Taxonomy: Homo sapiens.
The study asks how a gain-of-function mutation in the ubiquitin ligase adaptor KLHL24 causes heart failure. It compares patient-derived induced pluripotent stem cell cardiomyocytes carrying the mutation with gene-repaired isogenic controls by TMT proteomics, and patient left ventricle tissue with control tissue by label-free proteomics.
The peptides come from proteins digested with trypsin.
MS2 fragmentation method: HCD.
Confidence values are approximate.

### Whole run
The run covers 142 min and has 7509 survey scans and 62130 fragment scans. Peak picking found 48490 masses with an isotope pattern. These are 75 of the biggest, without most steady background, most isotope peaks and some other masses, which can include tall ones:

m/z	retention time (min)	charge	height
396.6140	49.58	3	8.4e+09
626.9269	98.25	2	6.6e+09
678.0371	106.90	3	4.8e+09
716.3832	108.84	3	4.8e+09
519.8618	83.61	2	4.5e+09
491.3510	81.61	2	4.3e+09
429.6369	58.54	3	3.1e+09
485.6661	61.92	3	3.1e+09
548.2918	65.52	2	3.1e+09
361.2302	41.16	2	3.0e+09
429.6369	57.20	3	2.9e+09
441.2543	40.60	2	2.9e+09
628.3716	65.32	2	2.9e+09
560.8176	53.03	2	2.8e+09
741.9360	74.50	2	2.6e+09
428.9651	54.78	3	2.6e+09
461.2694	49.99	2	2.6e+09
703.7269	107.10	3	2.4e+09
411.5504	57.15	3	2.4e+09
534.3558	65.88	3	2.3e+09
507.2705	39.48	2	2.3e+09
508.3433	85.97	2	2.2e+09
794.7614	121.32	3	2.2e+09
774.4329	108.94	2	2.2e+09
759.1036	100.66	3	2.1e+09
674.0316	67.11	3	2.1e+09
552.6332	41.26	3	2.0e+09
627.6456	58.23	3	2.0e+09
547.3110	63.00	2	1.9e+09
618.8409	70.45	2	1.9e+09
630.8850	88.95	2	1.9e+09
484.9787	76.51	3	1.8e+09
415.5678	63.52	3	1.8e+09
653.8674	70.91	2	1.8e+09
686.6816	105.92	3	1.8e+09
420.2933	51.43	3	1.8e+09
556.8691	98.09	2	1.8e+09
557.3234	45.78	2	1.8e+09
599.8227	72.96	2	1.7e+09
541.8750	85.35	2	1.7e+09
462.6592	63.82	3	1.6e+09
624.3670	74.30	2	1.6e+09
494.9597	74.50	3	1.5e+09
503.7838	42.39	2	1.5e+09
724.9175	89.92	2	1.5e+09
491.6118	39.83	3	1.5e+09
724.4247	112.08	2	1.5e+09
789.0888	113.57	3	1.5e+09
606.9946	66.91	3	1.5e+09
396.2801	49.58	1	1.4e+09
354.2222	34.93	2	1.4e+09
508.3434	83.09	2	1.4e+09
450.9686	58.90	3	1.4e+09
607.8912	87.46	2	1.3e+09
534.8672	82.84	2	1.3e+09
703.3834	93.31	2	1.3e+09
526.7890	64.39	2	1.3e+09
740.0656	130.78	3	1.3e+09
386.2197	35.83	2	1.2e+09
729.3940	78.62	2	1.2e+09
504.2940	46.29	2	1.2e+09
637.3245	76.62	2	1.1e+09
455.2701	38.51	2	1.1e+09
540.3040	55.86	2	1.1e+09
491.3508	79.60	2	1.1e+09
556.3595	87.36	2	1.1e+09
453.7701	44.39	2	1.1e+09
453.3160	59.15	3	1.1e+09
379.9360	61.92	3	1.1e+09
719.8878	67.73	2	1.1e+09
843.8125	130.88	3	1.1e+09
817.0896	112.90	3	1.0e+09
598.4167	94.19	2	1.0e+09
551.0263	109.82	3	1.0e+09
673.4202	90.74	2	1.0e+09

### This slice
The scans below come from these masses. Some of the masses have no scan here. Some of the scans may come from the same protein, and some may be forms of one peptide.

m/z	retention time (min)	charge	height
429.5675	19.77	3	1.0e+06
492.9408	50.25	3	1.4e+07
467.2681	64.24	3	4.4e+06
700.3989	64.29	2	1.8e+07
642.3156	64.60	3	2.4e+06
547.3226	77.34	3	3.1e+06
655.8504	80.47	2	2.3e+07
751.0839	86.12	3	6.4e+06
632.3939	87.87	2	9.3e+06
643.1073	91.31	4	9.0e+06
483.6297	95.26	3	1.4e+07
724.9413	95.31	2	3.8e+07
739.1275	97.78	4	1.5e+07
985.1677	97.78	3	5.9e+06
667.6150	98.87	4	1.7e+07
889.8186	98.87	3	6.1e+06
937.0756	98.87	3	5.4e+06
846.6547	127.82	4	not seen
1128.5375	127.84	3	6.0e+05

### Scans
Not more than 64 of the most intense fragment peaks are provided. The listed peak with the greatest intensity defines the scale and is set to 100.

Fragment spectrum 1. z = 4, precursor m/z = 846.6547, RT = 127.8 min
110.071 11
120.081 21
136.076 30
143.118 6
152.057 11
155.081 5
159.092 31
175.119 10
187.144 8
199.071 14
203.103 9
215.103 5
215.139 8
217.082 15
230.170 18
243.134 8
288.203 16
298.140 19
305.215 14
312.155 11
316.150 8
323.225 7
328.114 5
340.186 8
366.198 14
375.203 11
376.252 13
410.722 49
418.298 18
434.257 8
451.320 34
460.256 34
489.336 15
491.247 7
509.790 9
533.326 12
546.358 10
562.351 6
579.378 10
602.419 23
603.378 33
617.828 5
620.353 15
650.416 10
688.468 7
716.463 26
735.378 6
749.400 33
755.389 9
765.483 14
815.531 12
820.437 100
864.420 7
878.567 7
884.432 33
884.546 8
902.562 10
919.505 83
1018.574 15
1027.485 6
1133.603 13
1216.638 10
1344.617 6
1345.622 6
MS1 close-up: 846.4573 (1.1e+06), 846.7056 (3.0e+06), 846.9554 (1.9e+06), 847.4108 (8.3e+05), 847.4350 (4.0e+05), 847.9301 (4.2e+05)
Sequence: (+304.21)-TFSDEPLEAGMIVTDEPGYYEDGAFGIR
Est. probability: 0.90
Source protein: Xaa-Pro aminopeptidase 1 (XPNPEP1, Q9NQW7)
Peak annotations: 120.081: imm. F | 136.076: imm. Y | 175.119: y1 | 288.203: y2 | 305.215: cleaved tag | 620.353: y6 | 735.378: y7 | 755.389: b4 | 864.420: y8 | 884.432: b5 | 1027.485: y9 | 1344.617: y12 | 1345.622: y12 isotope

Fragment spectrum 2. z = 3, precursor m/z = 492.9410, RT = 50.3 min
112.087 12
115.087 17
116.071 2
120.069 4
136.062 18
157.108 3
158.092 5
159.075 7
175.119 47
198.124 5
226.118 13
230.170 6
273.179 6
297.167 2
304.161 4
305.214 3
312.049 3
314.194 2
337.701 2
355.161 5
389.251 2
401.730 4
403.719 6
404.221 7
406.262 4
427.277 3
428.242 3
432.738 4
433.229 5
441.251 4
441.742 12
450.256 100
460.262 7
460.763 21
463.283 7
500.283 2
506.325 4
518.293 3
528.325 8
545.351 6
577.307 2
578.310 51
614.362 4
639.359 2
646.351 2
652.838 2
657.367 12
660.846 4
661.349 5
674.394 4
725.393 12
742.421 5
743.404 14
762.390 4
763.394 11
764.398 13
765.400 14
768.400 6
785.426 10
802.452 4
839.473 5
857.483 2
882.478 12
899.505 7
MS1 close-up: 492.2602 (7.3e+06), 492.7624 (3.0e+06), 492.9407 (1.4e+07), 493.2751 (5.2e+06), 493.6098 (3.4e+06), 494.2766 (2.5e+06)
Sequence: (+304.21)-TGDPQETLRR
Est. probability: 0.99
Source protein: Nuclear mitotic apparatus protein 1 (NUMA1, Q14980)
Peak annotations: 112.087: imm. R-NH3 | 157.108: y1-H2O | 158.092: y1-NH3 | 175.119: y1 | 198.124: int PQ-CO | 226.118: int PQ | 273.179: y4++ | 305.214: cleaved tag | 314.194: y2-NH3 | 337.701: y5++ | 355.161: int PQE | 401.730: y6++ | 406.262: b1 | 427.277: y3-NH3 | 441.251: y7-H2O++ | 441.742: y7-NH3++ | 450.256: y7++ | 463.283: b2 | 500.283: int ETLR | 528.325: y4-NH3 | 545.351: y4 | 578.310: b3 | 657.367: y5-NH3 | 674.394: y5 | 725.393: int PQETLR | 802.452: y6 | 882.478: y7-NH3 | 899.505: y7

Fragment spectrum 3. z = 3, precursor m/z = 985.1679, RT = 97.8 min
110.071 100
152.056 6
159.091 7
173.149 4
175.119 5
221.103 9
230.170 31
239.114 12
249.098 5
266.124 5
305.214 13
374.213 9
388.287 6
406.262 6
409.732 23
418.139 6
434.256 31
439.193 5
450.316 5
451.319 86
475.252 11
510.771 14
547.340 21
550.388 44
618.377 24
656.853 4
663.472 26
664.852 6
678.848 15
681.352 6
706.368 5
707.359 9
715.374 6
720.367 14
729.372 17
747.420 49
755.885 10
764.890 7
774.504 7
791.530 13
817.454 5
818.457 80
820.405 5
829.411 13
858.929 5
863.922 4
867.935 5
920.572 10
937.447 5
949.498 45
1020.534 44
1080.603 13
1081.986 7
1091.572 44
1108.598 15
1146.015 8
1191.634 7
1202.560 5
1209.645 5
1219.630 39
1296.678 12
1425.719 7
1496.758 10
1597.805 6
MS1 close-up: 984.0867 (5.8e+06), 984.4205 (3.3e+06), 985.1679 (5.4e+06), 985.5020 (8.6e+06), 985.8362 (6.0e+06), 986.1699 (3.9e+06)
Sequence: (+304.21)-ELAEAMAAQHTAESEC(+57.02)EQLVK(+304.21)
Est. probability: 0.99
Source protein: Nuclear mitotic apparatus protein 1 (NUMA1, Q14980)
Peak annotations: 110.071: imm. H | 221.103: int HT-H2O | 239.114: int HT | 266.124: int QH | 305.214: cleaved tag | 406.262: a1 | 418.139: int C(+57.02)EQ | 434.256: b1 | 439.193: int HTAE | 451.319: y1 | 547.340: b2 | 550.388: y2 | 618.377: b3 | 663.472: y3 | 678.848: b10++ | 720.367: b11-H2O++ | 729.372: b11++ | 747.420: b4 | 755.885: b12-H2O++ | 764.890: b12++ | 774.504: y4-NH3 | 791.530: y4 | 818.457: b5 | 820.405: b13-H2O++ | 829.411: b13++ | 858.929: y12-H2O++ | 863.922: b14-H2O++ | 867.935: y12++ | 920.572: y5 | 937.447: b15++ | 949.498: b6 | 1020.534: b7 | 1080.603: y6 | 1081.986: b17++ | 1091.572: b8 | 1146.015: b18++ | 1191.634: y7-H2O | 1202.560: b19++ | 1209.645: y7 | 1219.630: b9 | 1296.678: y8 | 1425.719: y9 | 1496.758: y10 | 1597.805: y11

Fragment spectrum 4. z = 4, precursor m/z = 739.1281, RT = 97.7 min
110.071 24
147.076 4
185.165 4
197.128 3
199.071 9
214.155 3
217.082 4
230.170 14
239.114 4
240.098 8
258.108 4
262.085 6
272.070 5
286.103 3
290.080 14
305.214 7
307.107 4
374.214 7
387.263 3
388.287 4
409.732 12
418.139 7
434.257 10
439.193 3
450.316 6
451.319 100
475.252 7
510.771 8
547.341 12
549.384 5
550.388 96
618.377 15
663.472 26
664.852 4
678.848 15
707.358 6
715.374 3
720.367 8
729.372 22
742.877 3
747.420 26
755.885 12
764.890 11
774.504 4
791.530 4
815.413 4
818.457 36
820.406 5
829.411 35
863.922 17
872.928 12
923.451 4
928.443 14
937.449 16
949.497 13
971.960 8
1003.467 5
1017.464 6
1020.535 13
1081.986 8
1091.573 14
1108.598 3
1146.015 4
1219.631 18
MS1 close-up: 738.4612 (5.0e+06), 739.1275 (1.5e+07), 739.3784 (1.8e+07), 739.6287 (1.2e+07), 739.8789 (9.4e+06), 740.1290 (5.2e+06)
Same neutral mass as scan 3, in a different charge state and at about the same time. Recurring here: scan 3's b13++, b15++, b17++, b18++, y1, y2, y3 and y4.
Sequence: (+304.21)-ELAEAMAAQHTAESEC(+57.02)EQLVK(+304.21)
Est. probability: 0.99
Source protein: Nuclear mitotic apparatus protein 1 (NUMA1, Q14980)
Peak annotations: 110.071: imm. H | 199.071: int ES-H2O | 217.082: int ES | 239.114: int HT | 240.098: int EQ-H2O | 258.108: int EQ | 262.085: int EC(+57.02)-CO | 272.070: int EC(+57.02)-H2O | 290.080: int EC(+57.02) | 305.214: cleaved tag | 418.139: int C(+57.02)EQ | 434.257: b1 | 439.193: int HTAE | 451.319: y1 | 547.341: b2 | 550.388: y2 | 618.377: b3 | 663.472: y3 | 678.848: b10++ | 720.367: b11-H2O++ | 729.372: b11++ | 747.420: b4 | 755.885: b12-H2O++ | 764.890: b12++ | 774.504: y4-NH3 | 791.530: y4 | 818.457: b5 | 820.406: b13-H2O++ | 829.411: b13++ | 863.922: b14-H2O++ | 872.928: b14++ | 923.451: y13-NH3++ | 928.443: b15-H2O++ | 937.449: b15++ | 949.497: b6 | 1017.464: b16++ | 1020.535: b7 | 1081.986: b17++ | 1091.573: b8 | 1146.015: b18++ | 1219.631: b9

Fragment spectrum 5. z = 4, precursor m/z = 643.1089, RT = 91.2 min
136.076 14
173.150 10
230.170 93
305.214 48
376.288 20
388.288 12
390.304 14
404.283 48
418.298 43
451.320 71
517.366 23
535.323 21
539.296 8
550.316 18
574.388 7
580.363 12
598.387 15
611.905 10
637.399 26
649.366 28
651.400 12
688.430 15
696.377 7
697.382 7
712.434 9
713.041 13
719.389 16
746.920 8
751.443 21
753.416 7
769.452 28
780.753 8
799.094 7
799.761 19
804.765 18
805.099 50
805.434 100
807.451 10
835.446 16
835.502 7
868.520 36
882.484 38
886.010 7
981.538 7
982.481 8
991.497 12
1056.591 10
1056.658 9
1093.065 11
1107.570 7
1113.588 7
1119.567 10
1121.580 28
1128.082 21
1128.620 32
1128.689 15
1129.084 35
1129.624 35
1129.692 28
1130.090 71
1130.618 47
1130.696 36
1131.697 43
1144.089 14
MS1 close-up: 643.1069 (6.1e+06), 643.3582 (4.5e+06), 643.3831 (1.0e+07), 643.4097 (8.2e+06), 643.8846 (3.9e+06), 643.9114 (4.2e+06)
Sequence: (+304.21)-SSALREEVQSLREEAEK(+304.21)
Est. probability: 0.90
Source protein: Nuclear mitotic apparatus protein 1 (NUMA1, Q14980)
Peak annotations: 305.214: cleaved tag | 451.320: y1 | 539.296: b7++ | 550.316: b3 | 580.363: y2 | 651.400: y3 | 696.377: b10++ | 697.382: y9++ | 746.920: y10++

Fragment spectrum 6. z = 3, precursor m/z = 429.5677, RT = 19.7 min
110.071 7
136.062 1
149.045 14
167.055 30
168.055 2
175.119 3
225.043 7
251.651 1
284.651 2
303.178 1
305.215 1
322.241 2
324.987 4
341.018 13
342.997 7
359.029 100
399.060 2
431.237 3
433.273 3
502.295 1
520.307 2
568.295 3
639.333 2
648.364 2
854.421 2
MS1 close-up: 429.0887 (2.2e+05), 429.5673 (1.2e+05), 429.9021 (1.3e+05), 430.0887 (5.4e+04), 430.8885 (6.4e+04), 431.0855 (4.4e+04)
Sequence: (+304.21)-QSQAHQQR
Est. probability: 0.90
Source protein: Laminin subunit alpha-2 (LAMA2, P24043)
Peak annotations: 110.071: imm. H | 175.119: y1 | 284.651: y4++ | 303.178: y2 | 305.215: cleaved tag | 431.237: y3 | 433.273: b1 | 502.295: b2-H2O | 520.307: b2 | 568.295: y4 | 639.333: y5 | 648.364: b3 | 854.421: y7

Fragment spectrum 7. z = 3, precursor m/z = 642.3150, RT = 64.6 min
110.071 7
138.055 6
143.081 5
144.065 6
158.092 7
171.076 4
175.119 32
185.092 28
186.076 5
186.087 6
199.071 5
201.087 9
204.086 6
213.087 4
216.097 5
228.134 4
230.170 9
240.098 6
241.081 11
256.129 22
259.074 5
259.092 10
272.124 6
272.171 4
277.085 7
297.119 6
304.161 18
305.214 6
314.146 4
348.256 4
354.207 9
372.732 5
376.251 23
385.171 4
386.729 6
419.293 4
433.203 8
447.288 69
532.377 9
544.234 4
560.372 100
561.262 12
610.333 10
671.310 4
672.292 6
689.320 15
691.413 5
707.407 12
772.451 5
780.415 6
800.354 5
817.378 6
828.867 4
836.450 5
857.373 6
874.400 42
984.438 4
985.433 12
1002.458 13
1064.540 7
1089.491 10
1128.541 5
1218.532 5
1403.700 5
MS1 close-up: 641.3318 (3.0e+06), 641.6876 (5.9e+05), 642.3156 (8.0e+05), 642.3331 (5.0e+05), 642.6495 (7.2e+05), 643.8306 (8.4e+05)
Sequence: (+304.21)-AALM(+15.99)ESQGQQQEER
Est. probability: 0.99
Source protein: Nuclear mitotic apparatus protein 1 (NUMA1, Q14980)
Peak annotations: 158.092: y1-NH3 | 175.119: y1 | 186.087: int QG | 216.097: int SQ | 241.081: int EE-H2O | 259.074: int M(+15.99)E-H2O | 259.092: int EE | 277.085: int M(+15.99)E | 304.161: y2 | 305.214: cleaved tag | 314.146: int QGQ | 348.256: a1 | 376.251: b1 | 419.293: a2 | 433.203: y3 | 447.288: b2 | 532.377: a3 | 544.234: y4-NH3 | 560.372: b3 | 561.262: y4 | 671.310: y5-H2O | 672.292: y5-NH3 | 689.320: y5 | 707.407: b4 | 772.451: b5-CH4SO | 800.354: y6-NH3 | 817.378: y6 | 836.450: b5 | 857.373: y7-NH3 | 874.400: y7 | 985.433: y8-NH3 | 1002.458: y8 | 1089.491: y9 | 1218.532: y10

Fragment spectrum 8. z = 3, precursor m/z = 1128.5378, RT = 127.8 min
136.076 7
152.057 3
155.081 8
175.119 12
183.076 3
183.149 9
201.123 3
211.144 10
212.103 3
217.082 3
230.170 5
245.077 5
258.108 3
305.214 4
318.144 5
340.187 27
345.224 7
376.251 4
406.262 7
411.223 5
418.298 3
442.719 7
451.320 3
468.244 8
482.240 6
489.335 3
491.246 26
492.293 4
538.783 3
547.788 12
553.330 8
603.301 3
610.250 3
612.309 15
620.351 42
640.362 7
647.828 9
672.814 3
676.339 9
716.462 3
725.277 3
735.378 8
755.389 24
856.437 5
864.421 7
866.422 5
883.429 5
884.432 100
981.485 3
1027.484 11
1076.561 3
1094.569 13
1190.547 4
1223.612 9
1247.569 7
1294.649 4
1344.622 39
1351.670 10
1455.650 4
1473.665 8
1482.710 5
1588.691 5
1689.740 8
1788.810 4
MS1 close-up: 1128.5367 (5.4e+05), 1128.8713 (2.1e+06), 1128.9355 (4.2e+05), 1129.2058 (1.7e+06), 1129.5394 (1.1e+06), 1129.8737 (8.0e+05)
Same neutral mass as scan 1, in a different charge state and at about the same time. Recurring here: scan 1's b4, b5, y1, y6, y7, y8, y9 and y12.
Sequence: (+304.21)-TFSDEPLEAGMIVTDEPGYYEDGAFGIR
Est. probability: 0.99
Source protein: Xaa-Pro aminopeptidase 1 (XPNPEP1, Q9NQW7)
Peak annotations: 136.076: imm. Y | 155.081: int PG | 175.119: y1 | 183.149: int PL-CO | 201.123: int VT | 211.144: int PL | 217.082: int TD | 245.077: int DE | 258.108: int EAG | 305.214: cleaved tag | 318.144: int PGY | 340.187: int EPL | 345.224: y3 | 406.262: b1 | 411.223: int PLEA | 468.244: int PLEAG | 492.293: y4 | 553.330: b2 | 610.250: int PGYYE | 620.351: y6 | 640.362: b3 | 672.814: y12++ | 725.277: int PGYYED | 735.378: y7 | 755.389: b4 | 856.437: a5 | 864.421: y8 | 866.422: b5-H2O | 884.432: b5 | 981.485: b6 | 1027.484: y9 | 1076.561: b7-H2O | 1094.569: b7 | 1190.547: y10 | 1223.612: b8 | 1247.569: y11 | 1294.649: b9 | 1344.622: y12 | 1351.670: b10 | 1455.650: y13-H2O | 1473.665: y13 | 1482.710: b11 | 1588.691: y14 | 1689.740: y15 | 1788.810: y16

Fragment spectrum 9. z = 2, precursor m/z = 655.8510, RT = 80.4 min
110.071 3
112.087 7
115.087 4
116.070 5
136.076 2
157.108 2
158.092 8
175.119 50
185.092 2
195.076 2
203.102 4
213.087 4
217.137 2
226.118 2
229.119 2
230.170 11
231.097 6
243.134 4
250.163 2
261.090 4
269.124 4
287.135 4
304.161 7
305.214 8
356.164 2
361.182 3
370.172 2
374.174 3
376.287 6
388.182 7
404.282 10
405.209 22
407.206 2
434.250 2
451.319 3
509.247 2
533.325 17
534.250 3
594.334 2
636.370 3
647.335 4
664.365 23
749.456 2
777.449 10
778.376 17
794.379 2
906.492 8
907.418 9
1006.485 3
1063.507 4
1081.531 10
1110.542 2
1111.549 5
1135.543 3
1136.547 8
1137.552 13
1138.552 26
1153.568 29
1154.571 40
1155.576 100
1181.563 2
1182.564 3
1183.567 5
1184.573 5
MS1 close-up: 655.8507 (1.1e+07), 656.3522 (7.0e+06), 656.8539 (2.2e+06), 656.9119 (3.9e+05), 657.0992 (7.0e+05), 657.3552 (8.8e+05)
Sequence: (+304.21)-VEMLETER
Est. probability: 0.99
Source protein: Nuclear mitotic apparatus protein 1 (NUMA1, Q14980)
Peak annotations: 112.087: imm. R-NH3 | 157.108: y1-H2O | 158.092: y1-NH3 | 175.119: y1 | 287.135: y2-NH3 | 304.161: y2 | 305.214: cleaved tag | 356.164: int EML-H2O | 374.174: int EML | 376.287: a1 | 388.182: y3-NH3 | 404.282: b1 | 405.209: y3 | 533.325: b2 | 534.250: y4 | 636.370: a3 | 647.335: y5 | 664.365: b3 | 749.456: a4 | 777.449: b4 | 778.376: y6 | 906.492: b5 | 907.418: y7

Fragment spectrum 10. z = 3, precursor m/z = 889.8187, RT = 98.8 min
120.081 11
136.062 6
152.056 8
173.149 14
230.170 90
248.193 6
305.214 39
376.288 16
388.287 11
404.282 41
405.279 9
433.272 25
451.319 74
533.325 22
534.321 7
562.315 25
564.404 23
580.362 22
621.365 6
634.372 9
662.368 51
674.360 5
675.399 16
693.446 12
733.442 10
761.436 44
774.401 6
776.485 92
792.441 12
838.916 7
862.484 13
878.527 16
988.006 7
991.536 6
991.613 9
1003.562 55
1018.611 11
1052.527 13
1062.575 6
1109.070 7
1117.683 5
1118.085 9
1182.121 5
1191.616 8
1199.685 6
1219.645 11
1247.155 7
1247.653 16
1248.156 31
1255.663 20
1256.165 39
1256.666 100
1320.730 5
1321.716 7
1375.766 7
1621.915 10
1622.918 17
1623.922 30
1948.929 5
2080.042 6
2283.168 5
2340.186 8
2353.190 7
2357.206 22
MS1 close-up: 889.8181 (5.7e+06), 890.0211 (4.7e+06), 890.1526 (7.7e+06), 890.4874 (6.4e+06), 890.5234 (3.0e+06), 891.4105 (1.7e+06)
Sequence: (+304.21)-QELTSQAERAEELGQELK(+304.21)
Est. probability: 0.99
Source protein: Nuclear mitotic apparatus protein 1 (NUMA1, Q14980)
Peak annotations: 305.214: cleaved tag | 405.279: a1 | 433.272: b1 | 451.319: y1 | 534.321: a2 | 562.315: b2 | 564.404: y2 | 674.360: b9++ | 675.399: b3 | 693.446: y3 | 774.401: b11++ | 838.916: b12++ | 878.527: y5 | 988.006: b15++ | 991.536: b6 | 991.613: y6 | 1052.527: b16++ | 1062.575: b7 | 1109.070: b17++ | 1118.085: y17++ | 1191.616: b8 | 1320.730: y9
Probably co-isolated: (+304.21)-VEEVELPVEK(+304.21) [z=2] - 533.325: b2 | 580.362: y2 | 662.368: b3 | 761.436: b4 | 776.485: y4 | 1003.562: b6 | 1018.611: y6 | 1117.683: y7 | 1199.685: b8 | 1375.766: y9

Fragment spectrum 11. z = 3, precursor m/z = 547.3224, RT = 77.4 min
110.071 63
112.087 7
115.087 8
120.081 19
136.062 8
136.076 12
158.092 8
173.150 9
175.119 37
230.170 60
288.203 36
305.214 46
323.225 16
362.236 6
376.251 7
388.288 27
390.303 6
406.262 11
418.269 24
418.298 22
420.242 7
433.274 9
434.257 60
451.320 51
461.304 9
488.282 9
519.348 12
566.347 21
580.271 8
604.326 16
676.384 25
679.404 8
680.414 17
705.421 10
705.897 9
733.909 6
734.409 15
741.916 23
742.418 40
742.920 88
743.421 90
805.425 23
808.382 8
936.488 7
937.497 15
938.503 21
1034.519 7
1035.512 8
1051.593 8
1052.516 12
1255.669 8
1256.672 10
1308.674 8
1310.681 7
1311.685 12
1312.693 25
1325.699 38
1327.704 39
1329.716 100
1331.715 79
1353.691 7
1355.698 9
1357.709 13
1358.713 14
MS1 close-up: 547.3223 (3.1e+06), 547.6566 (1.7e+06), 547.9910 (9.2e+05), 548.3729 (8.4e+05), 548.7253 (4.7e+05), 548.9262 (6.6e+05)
Sequence: (+304.21)-ELEELRDK(+304.21)
Est. probability: 0.99
Source protein: Nuclear mitotic apparatus protein 1 (NUMA1, Q14980)
Peak annotations: 112.087: imm. R-NH3 | 305.214: cleaved tag | 406.262: a1 | 418.269: y4++ | 434.257: b1 | 451.320: y1 | 519.348: a2 | 566.347: y2 | 676.384: b3 | 705.421: y3-NH3 | 805.425: b4

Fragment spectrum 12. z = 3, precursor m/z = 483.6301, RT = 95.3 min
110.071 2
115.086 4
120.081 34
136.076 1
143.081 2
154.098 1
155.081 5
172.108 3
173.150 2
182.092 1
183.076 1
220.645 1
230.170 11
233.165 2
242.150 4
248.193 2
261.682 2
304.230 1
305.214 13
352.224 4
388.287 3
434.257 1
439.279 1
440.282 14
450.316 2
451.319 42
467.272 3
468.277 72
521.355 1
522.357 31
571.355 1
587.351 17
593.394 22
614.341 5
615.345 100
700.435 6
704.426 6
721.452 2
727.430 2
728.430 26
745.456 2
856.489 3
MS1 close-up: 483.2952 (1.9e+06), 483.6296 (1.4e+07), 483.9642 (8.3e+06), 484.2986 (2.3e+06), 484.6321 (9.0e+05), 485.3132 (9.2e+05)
Sequence: (+304.21)-YFLQAAK(+304.21)
Est. probability: 0.99
Source protein: Xaa-Pro aminopeptidase 1 (XPNPEP1, Q9NQW7)
Peak annotations: 115.086: int AA-CO | 120.081: imm. F | 136.076: imm. Y | 143.081: int AA | 242.150: int LQ | 261.682: y2++ | 305.214: cleaved tag | 440.282: a1 | 451.319: y1 | 468.277: b1 | 522.357: y2 | 587.351: a2 | 593.394: y3 | 615.345: b2 | 700.435: a3 | 704.426: y4-NH3 | 721.452: y4 | 728.430: b3 | 856.489: b4

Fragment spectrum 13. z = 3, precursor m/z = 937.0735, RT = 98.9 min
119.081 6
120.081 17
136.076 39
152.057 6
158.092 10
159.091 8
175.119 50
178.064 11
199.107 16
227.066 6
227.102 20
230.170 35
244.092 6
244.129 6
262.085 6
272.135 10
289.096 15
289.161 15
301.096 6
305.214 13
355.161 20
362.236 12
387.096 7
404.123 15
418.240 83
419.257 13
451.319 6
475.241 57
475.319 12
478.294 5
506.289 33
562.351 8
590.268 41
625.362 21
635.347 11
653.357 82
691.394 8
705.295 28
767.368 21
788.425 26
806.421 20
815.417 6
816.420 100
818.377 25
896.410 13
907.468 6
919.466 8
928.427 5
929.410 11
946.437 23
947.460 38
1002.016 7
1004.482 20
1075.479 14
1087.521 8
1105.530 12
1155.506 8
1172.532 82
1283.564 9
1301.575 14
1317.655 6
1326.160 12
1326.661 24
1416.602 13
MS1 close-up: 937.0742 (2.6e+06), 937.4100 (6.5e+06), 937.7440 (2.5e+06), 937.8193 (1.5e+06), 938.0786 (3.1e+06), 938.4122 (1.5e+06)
Sequence: (+304.21)-NSFYMGTC(+57.02)QDEPEQLDDWNR
Est. probability: 0.99
Source protein: Nuclear mitotic apparatus protein 1 (NUMA1, Q14980)
Peak annotations: 120.081: imm. F | 136.076: imm. Y | 158.092: y1-NH3 | 159.091: imm. W | 175.119: y1 | 199.107: int EP-CO | 227.102: int EP | 244.092: int QD | 262.085: int TC(+57.02) | 272.135: y2-NH3 | 289.096: int C(+57.02)Q | 289.161: y2 | 305.214: cleaved tag | 355.161: int PEQ | 404.123: int C(+57.02)QD | 419.257: b1 | 475.241: y3 | 478.294: a2 | 506.289: b2 | 590.268: y4 | 625.362: a3 | 635.347: b3-H2O | 653.357: b3 | 705.295: y5 | 788.425: a4 | 816.420: b4 | 818.377: y6 | 919.466: a5 | 928.427: y7-H2O | 929.410: y7-NH3 | 946.437: y7 | 947.460: b5 | 1004.482: b6 | 1075.479: y8 | 1087.521: b7-H2O | 1105.530: b7 | 1155.506: y9-NH3 | 1172.532: y9 | 1283.564: y10-H2O | 1301.575: y10 | 1416.602: y11
Probably co-isolated: (+304.21)-GLSEDTTEETLK(+304.21)ESFDGSVR [z=3] - 418.240: y4 | 475.319: b2 | 562.351: b3 | 691.394: b4 | 767.368: y7 | 806.421: b5 | 896.410: y8 | 907.468: b6

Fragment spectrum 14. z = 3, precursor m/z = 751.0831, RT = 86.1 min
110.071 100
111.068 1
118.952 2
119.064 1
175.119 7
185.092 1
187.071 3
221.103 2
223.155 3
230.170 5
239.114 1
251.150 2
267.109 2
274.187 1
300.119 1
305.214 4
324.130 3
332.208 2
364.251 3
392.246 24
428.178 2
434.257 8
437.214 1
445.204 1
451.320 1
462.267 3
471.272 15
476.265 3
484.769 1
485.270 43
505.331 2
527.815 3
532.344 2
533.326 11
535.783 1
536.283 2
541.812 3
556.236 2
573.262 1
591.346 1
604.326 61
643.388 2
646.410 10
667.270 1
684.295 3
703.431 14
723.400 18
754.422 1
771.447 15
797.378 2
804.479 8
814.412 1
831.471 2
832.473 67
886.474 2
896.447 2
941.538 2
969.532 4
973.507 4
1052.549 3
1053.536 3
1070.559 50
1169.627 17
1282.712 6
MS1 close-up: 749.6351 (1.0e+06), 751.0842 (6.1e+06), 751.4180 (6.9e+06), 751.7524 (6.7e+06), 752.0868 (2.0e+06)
Sequence: (+304.21)-EVLGEHIVPSDQQQIVR
Est. probability: 0.99
Source protein: Probable RNA-binding protein EIF1AD (EIF1AD, Q8N9N8)
Peak annotations: 110.071: imm. H | 175.119: y1 | 185.092: int PS | 187.071: int GE | 223.155: int HI-CO | 239.114: int EH-CO | 251.150: int HI | 267.109: int EH | 274.187: y2 | 300.119: int PSD | 305.214: cleaved tag | 324.130: int GEH | 428.178: int PSDQ | 434.257: b1 | 437.214: int LGEH | 476.265: b6-H2O++ | 485.270: b6++ | 505.331: a2 | 533.326: b2 | 535.783: y9++ | 536.283: y9++ isotope | 541.812: b7++ | 556.236: int PSDQQ | 591.346: b8++ | 643.388: y5 | 646.410: b3 | 684.295: int PSDQQQ | 703.431: b4 | 754.422: y6-NH3 | 771.447: y6 | 804.479: a5 | 832.473: b5 | 886.474: y7 | 941.538: a6 | 969.532: b6 | 973.507: y8 | 1052.549: y9-H2O | 1053.536: y9-NH3 | 1070.559: y9 | 1169.627: y10 | 1282.712: y11

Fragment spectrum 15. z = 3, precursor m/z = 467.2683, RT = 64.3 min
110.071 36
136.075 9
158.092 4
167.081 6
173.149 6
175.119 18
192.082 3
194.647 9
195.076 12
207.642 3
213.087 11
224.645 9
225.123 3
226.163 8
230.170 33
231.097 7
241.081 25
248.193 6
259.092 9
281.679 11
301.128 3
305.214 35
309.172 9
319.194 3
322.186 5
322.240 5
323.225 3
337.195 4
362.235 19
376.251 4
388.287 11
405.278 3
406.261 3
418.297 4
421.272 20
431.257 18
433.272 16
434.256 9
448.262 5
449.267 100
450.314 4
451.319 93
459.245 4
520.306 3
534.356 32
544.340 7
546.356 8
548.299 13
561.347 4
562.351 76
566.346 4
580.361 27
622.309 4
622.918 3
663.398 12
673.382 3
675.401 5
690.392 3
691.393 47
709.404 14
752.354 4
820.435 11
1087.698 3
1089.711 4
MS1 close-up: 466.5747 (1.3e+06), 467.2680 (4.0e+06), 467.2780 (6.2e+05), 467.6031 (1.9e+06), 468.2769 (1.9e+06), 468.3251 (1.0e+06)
Sequence: (+304.21)-GSLEEEK(+304.21)
Est. probability: 0.99
Source protein: Nuclear mitotic apparatus protein 1 (NUMA1, Q14980)
Peak annotations: 226.163: y1++ | 231.097: int EE-CO | 241.081: int EE-H2O | 259.092: int EE | 281.679: y2-H2O++ | 305.214: cleaved tag | 362.235: b1 | 421.272: a2 | 431.257: b2-H2O | 449.267: b2 | 451.319: y1 | 534.356: a3 | 544.340: b3-H2O | 562.351: b3 | 580.361: y2 | 663.398: a4 | 673.382: b4-H2O | 691.393: b4 | 709.404: y3 | 820.435: b5

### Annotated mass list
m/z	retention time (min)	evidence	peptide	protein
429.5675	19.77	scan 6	(+304.21)-QSQAHQQR	LAMA2
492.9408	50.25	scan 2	(+304.21)-TGDPQETLRR	NUMA1
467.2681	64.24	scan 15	(+304.21)-GSLEEEK(+304.21)	NUMA1
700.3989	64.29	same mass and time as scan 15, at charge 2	(+304.21)-GSLEEEK(+304.21)	NUMA1
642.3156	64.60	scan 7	(+304.21)-AALM(+15.99)ESQGQQQEER	NUMA1
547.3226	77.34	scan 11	(+304.21)-ELEELRDK(+304.21)	NUMA1
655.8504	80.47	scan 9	(+304.21)-VEMLETER	NUMA1
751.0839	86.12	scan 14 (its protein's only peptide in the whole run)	(+304.21)-EVLGEHIVPSDQQQIVR	EIF1AD (rests on one peptide)
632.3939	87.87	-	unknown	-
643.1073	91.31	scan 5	(+304.21)-SSALREEVQSLREEAEK(+304.21)	NUMA1
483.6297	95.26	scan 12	(+304.21)-YFLQAAK(+304.21)	XPNPEP1
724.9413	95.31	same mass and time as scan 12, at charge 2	(+304.21)-YFLQAAK(+304.21)	XPNPEP1
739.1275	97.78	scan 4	(+304.21)-ELAEAMAAQHTAESEC(+57.02)EQLVK(+304.21)	NUMA1
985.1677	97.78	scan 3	(+304.21)-ELAEAMAAQHTAESEC(+57.02)EQLVK(+304.21)	NUMA1
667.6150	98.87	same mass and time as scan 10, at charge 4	(+304.21)-QELTSQAERAEELGQELK(+304.21)	NUMA1
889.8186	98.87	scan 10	(+304.21)-QELTSQAERAEELGQELK(+304.21)	NUMA1
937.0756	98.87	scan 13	(+304.21)-NSFYMGTC(+57.02)QDEPEQLDDWNR	NUMA1
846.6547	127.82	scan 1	(+304.21)-TFSDEPLEAGMIVTDEPGYYEDGAFGIR	XPNPEP1
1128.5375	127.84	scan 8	(+304.21)-TFSDEPLEAGMIVTDEPGYYEDGAFGIR	XPNPEP1

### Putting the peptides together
- Scans 1, 8 and 12: 2 peptides of Xaa-Pro aminopeptidase 1 (XPNPEP1, Q9NQW7). These scans cover residues 78-84 and 508-535 of its 623 residues.
- Scans 2, 3, 4, 5, 7, 9, 10, 11, 13 and 15: 9 peptides of Nuclear mitotic apparatus protein 1 (NUMA1, Q14980). These scans cover residues 277-284, 436-443, 716-722, 788-808, 986-999, 1287-1303, 1313-1330, 1900-1919 and 1958-1967 of its 2115 residues.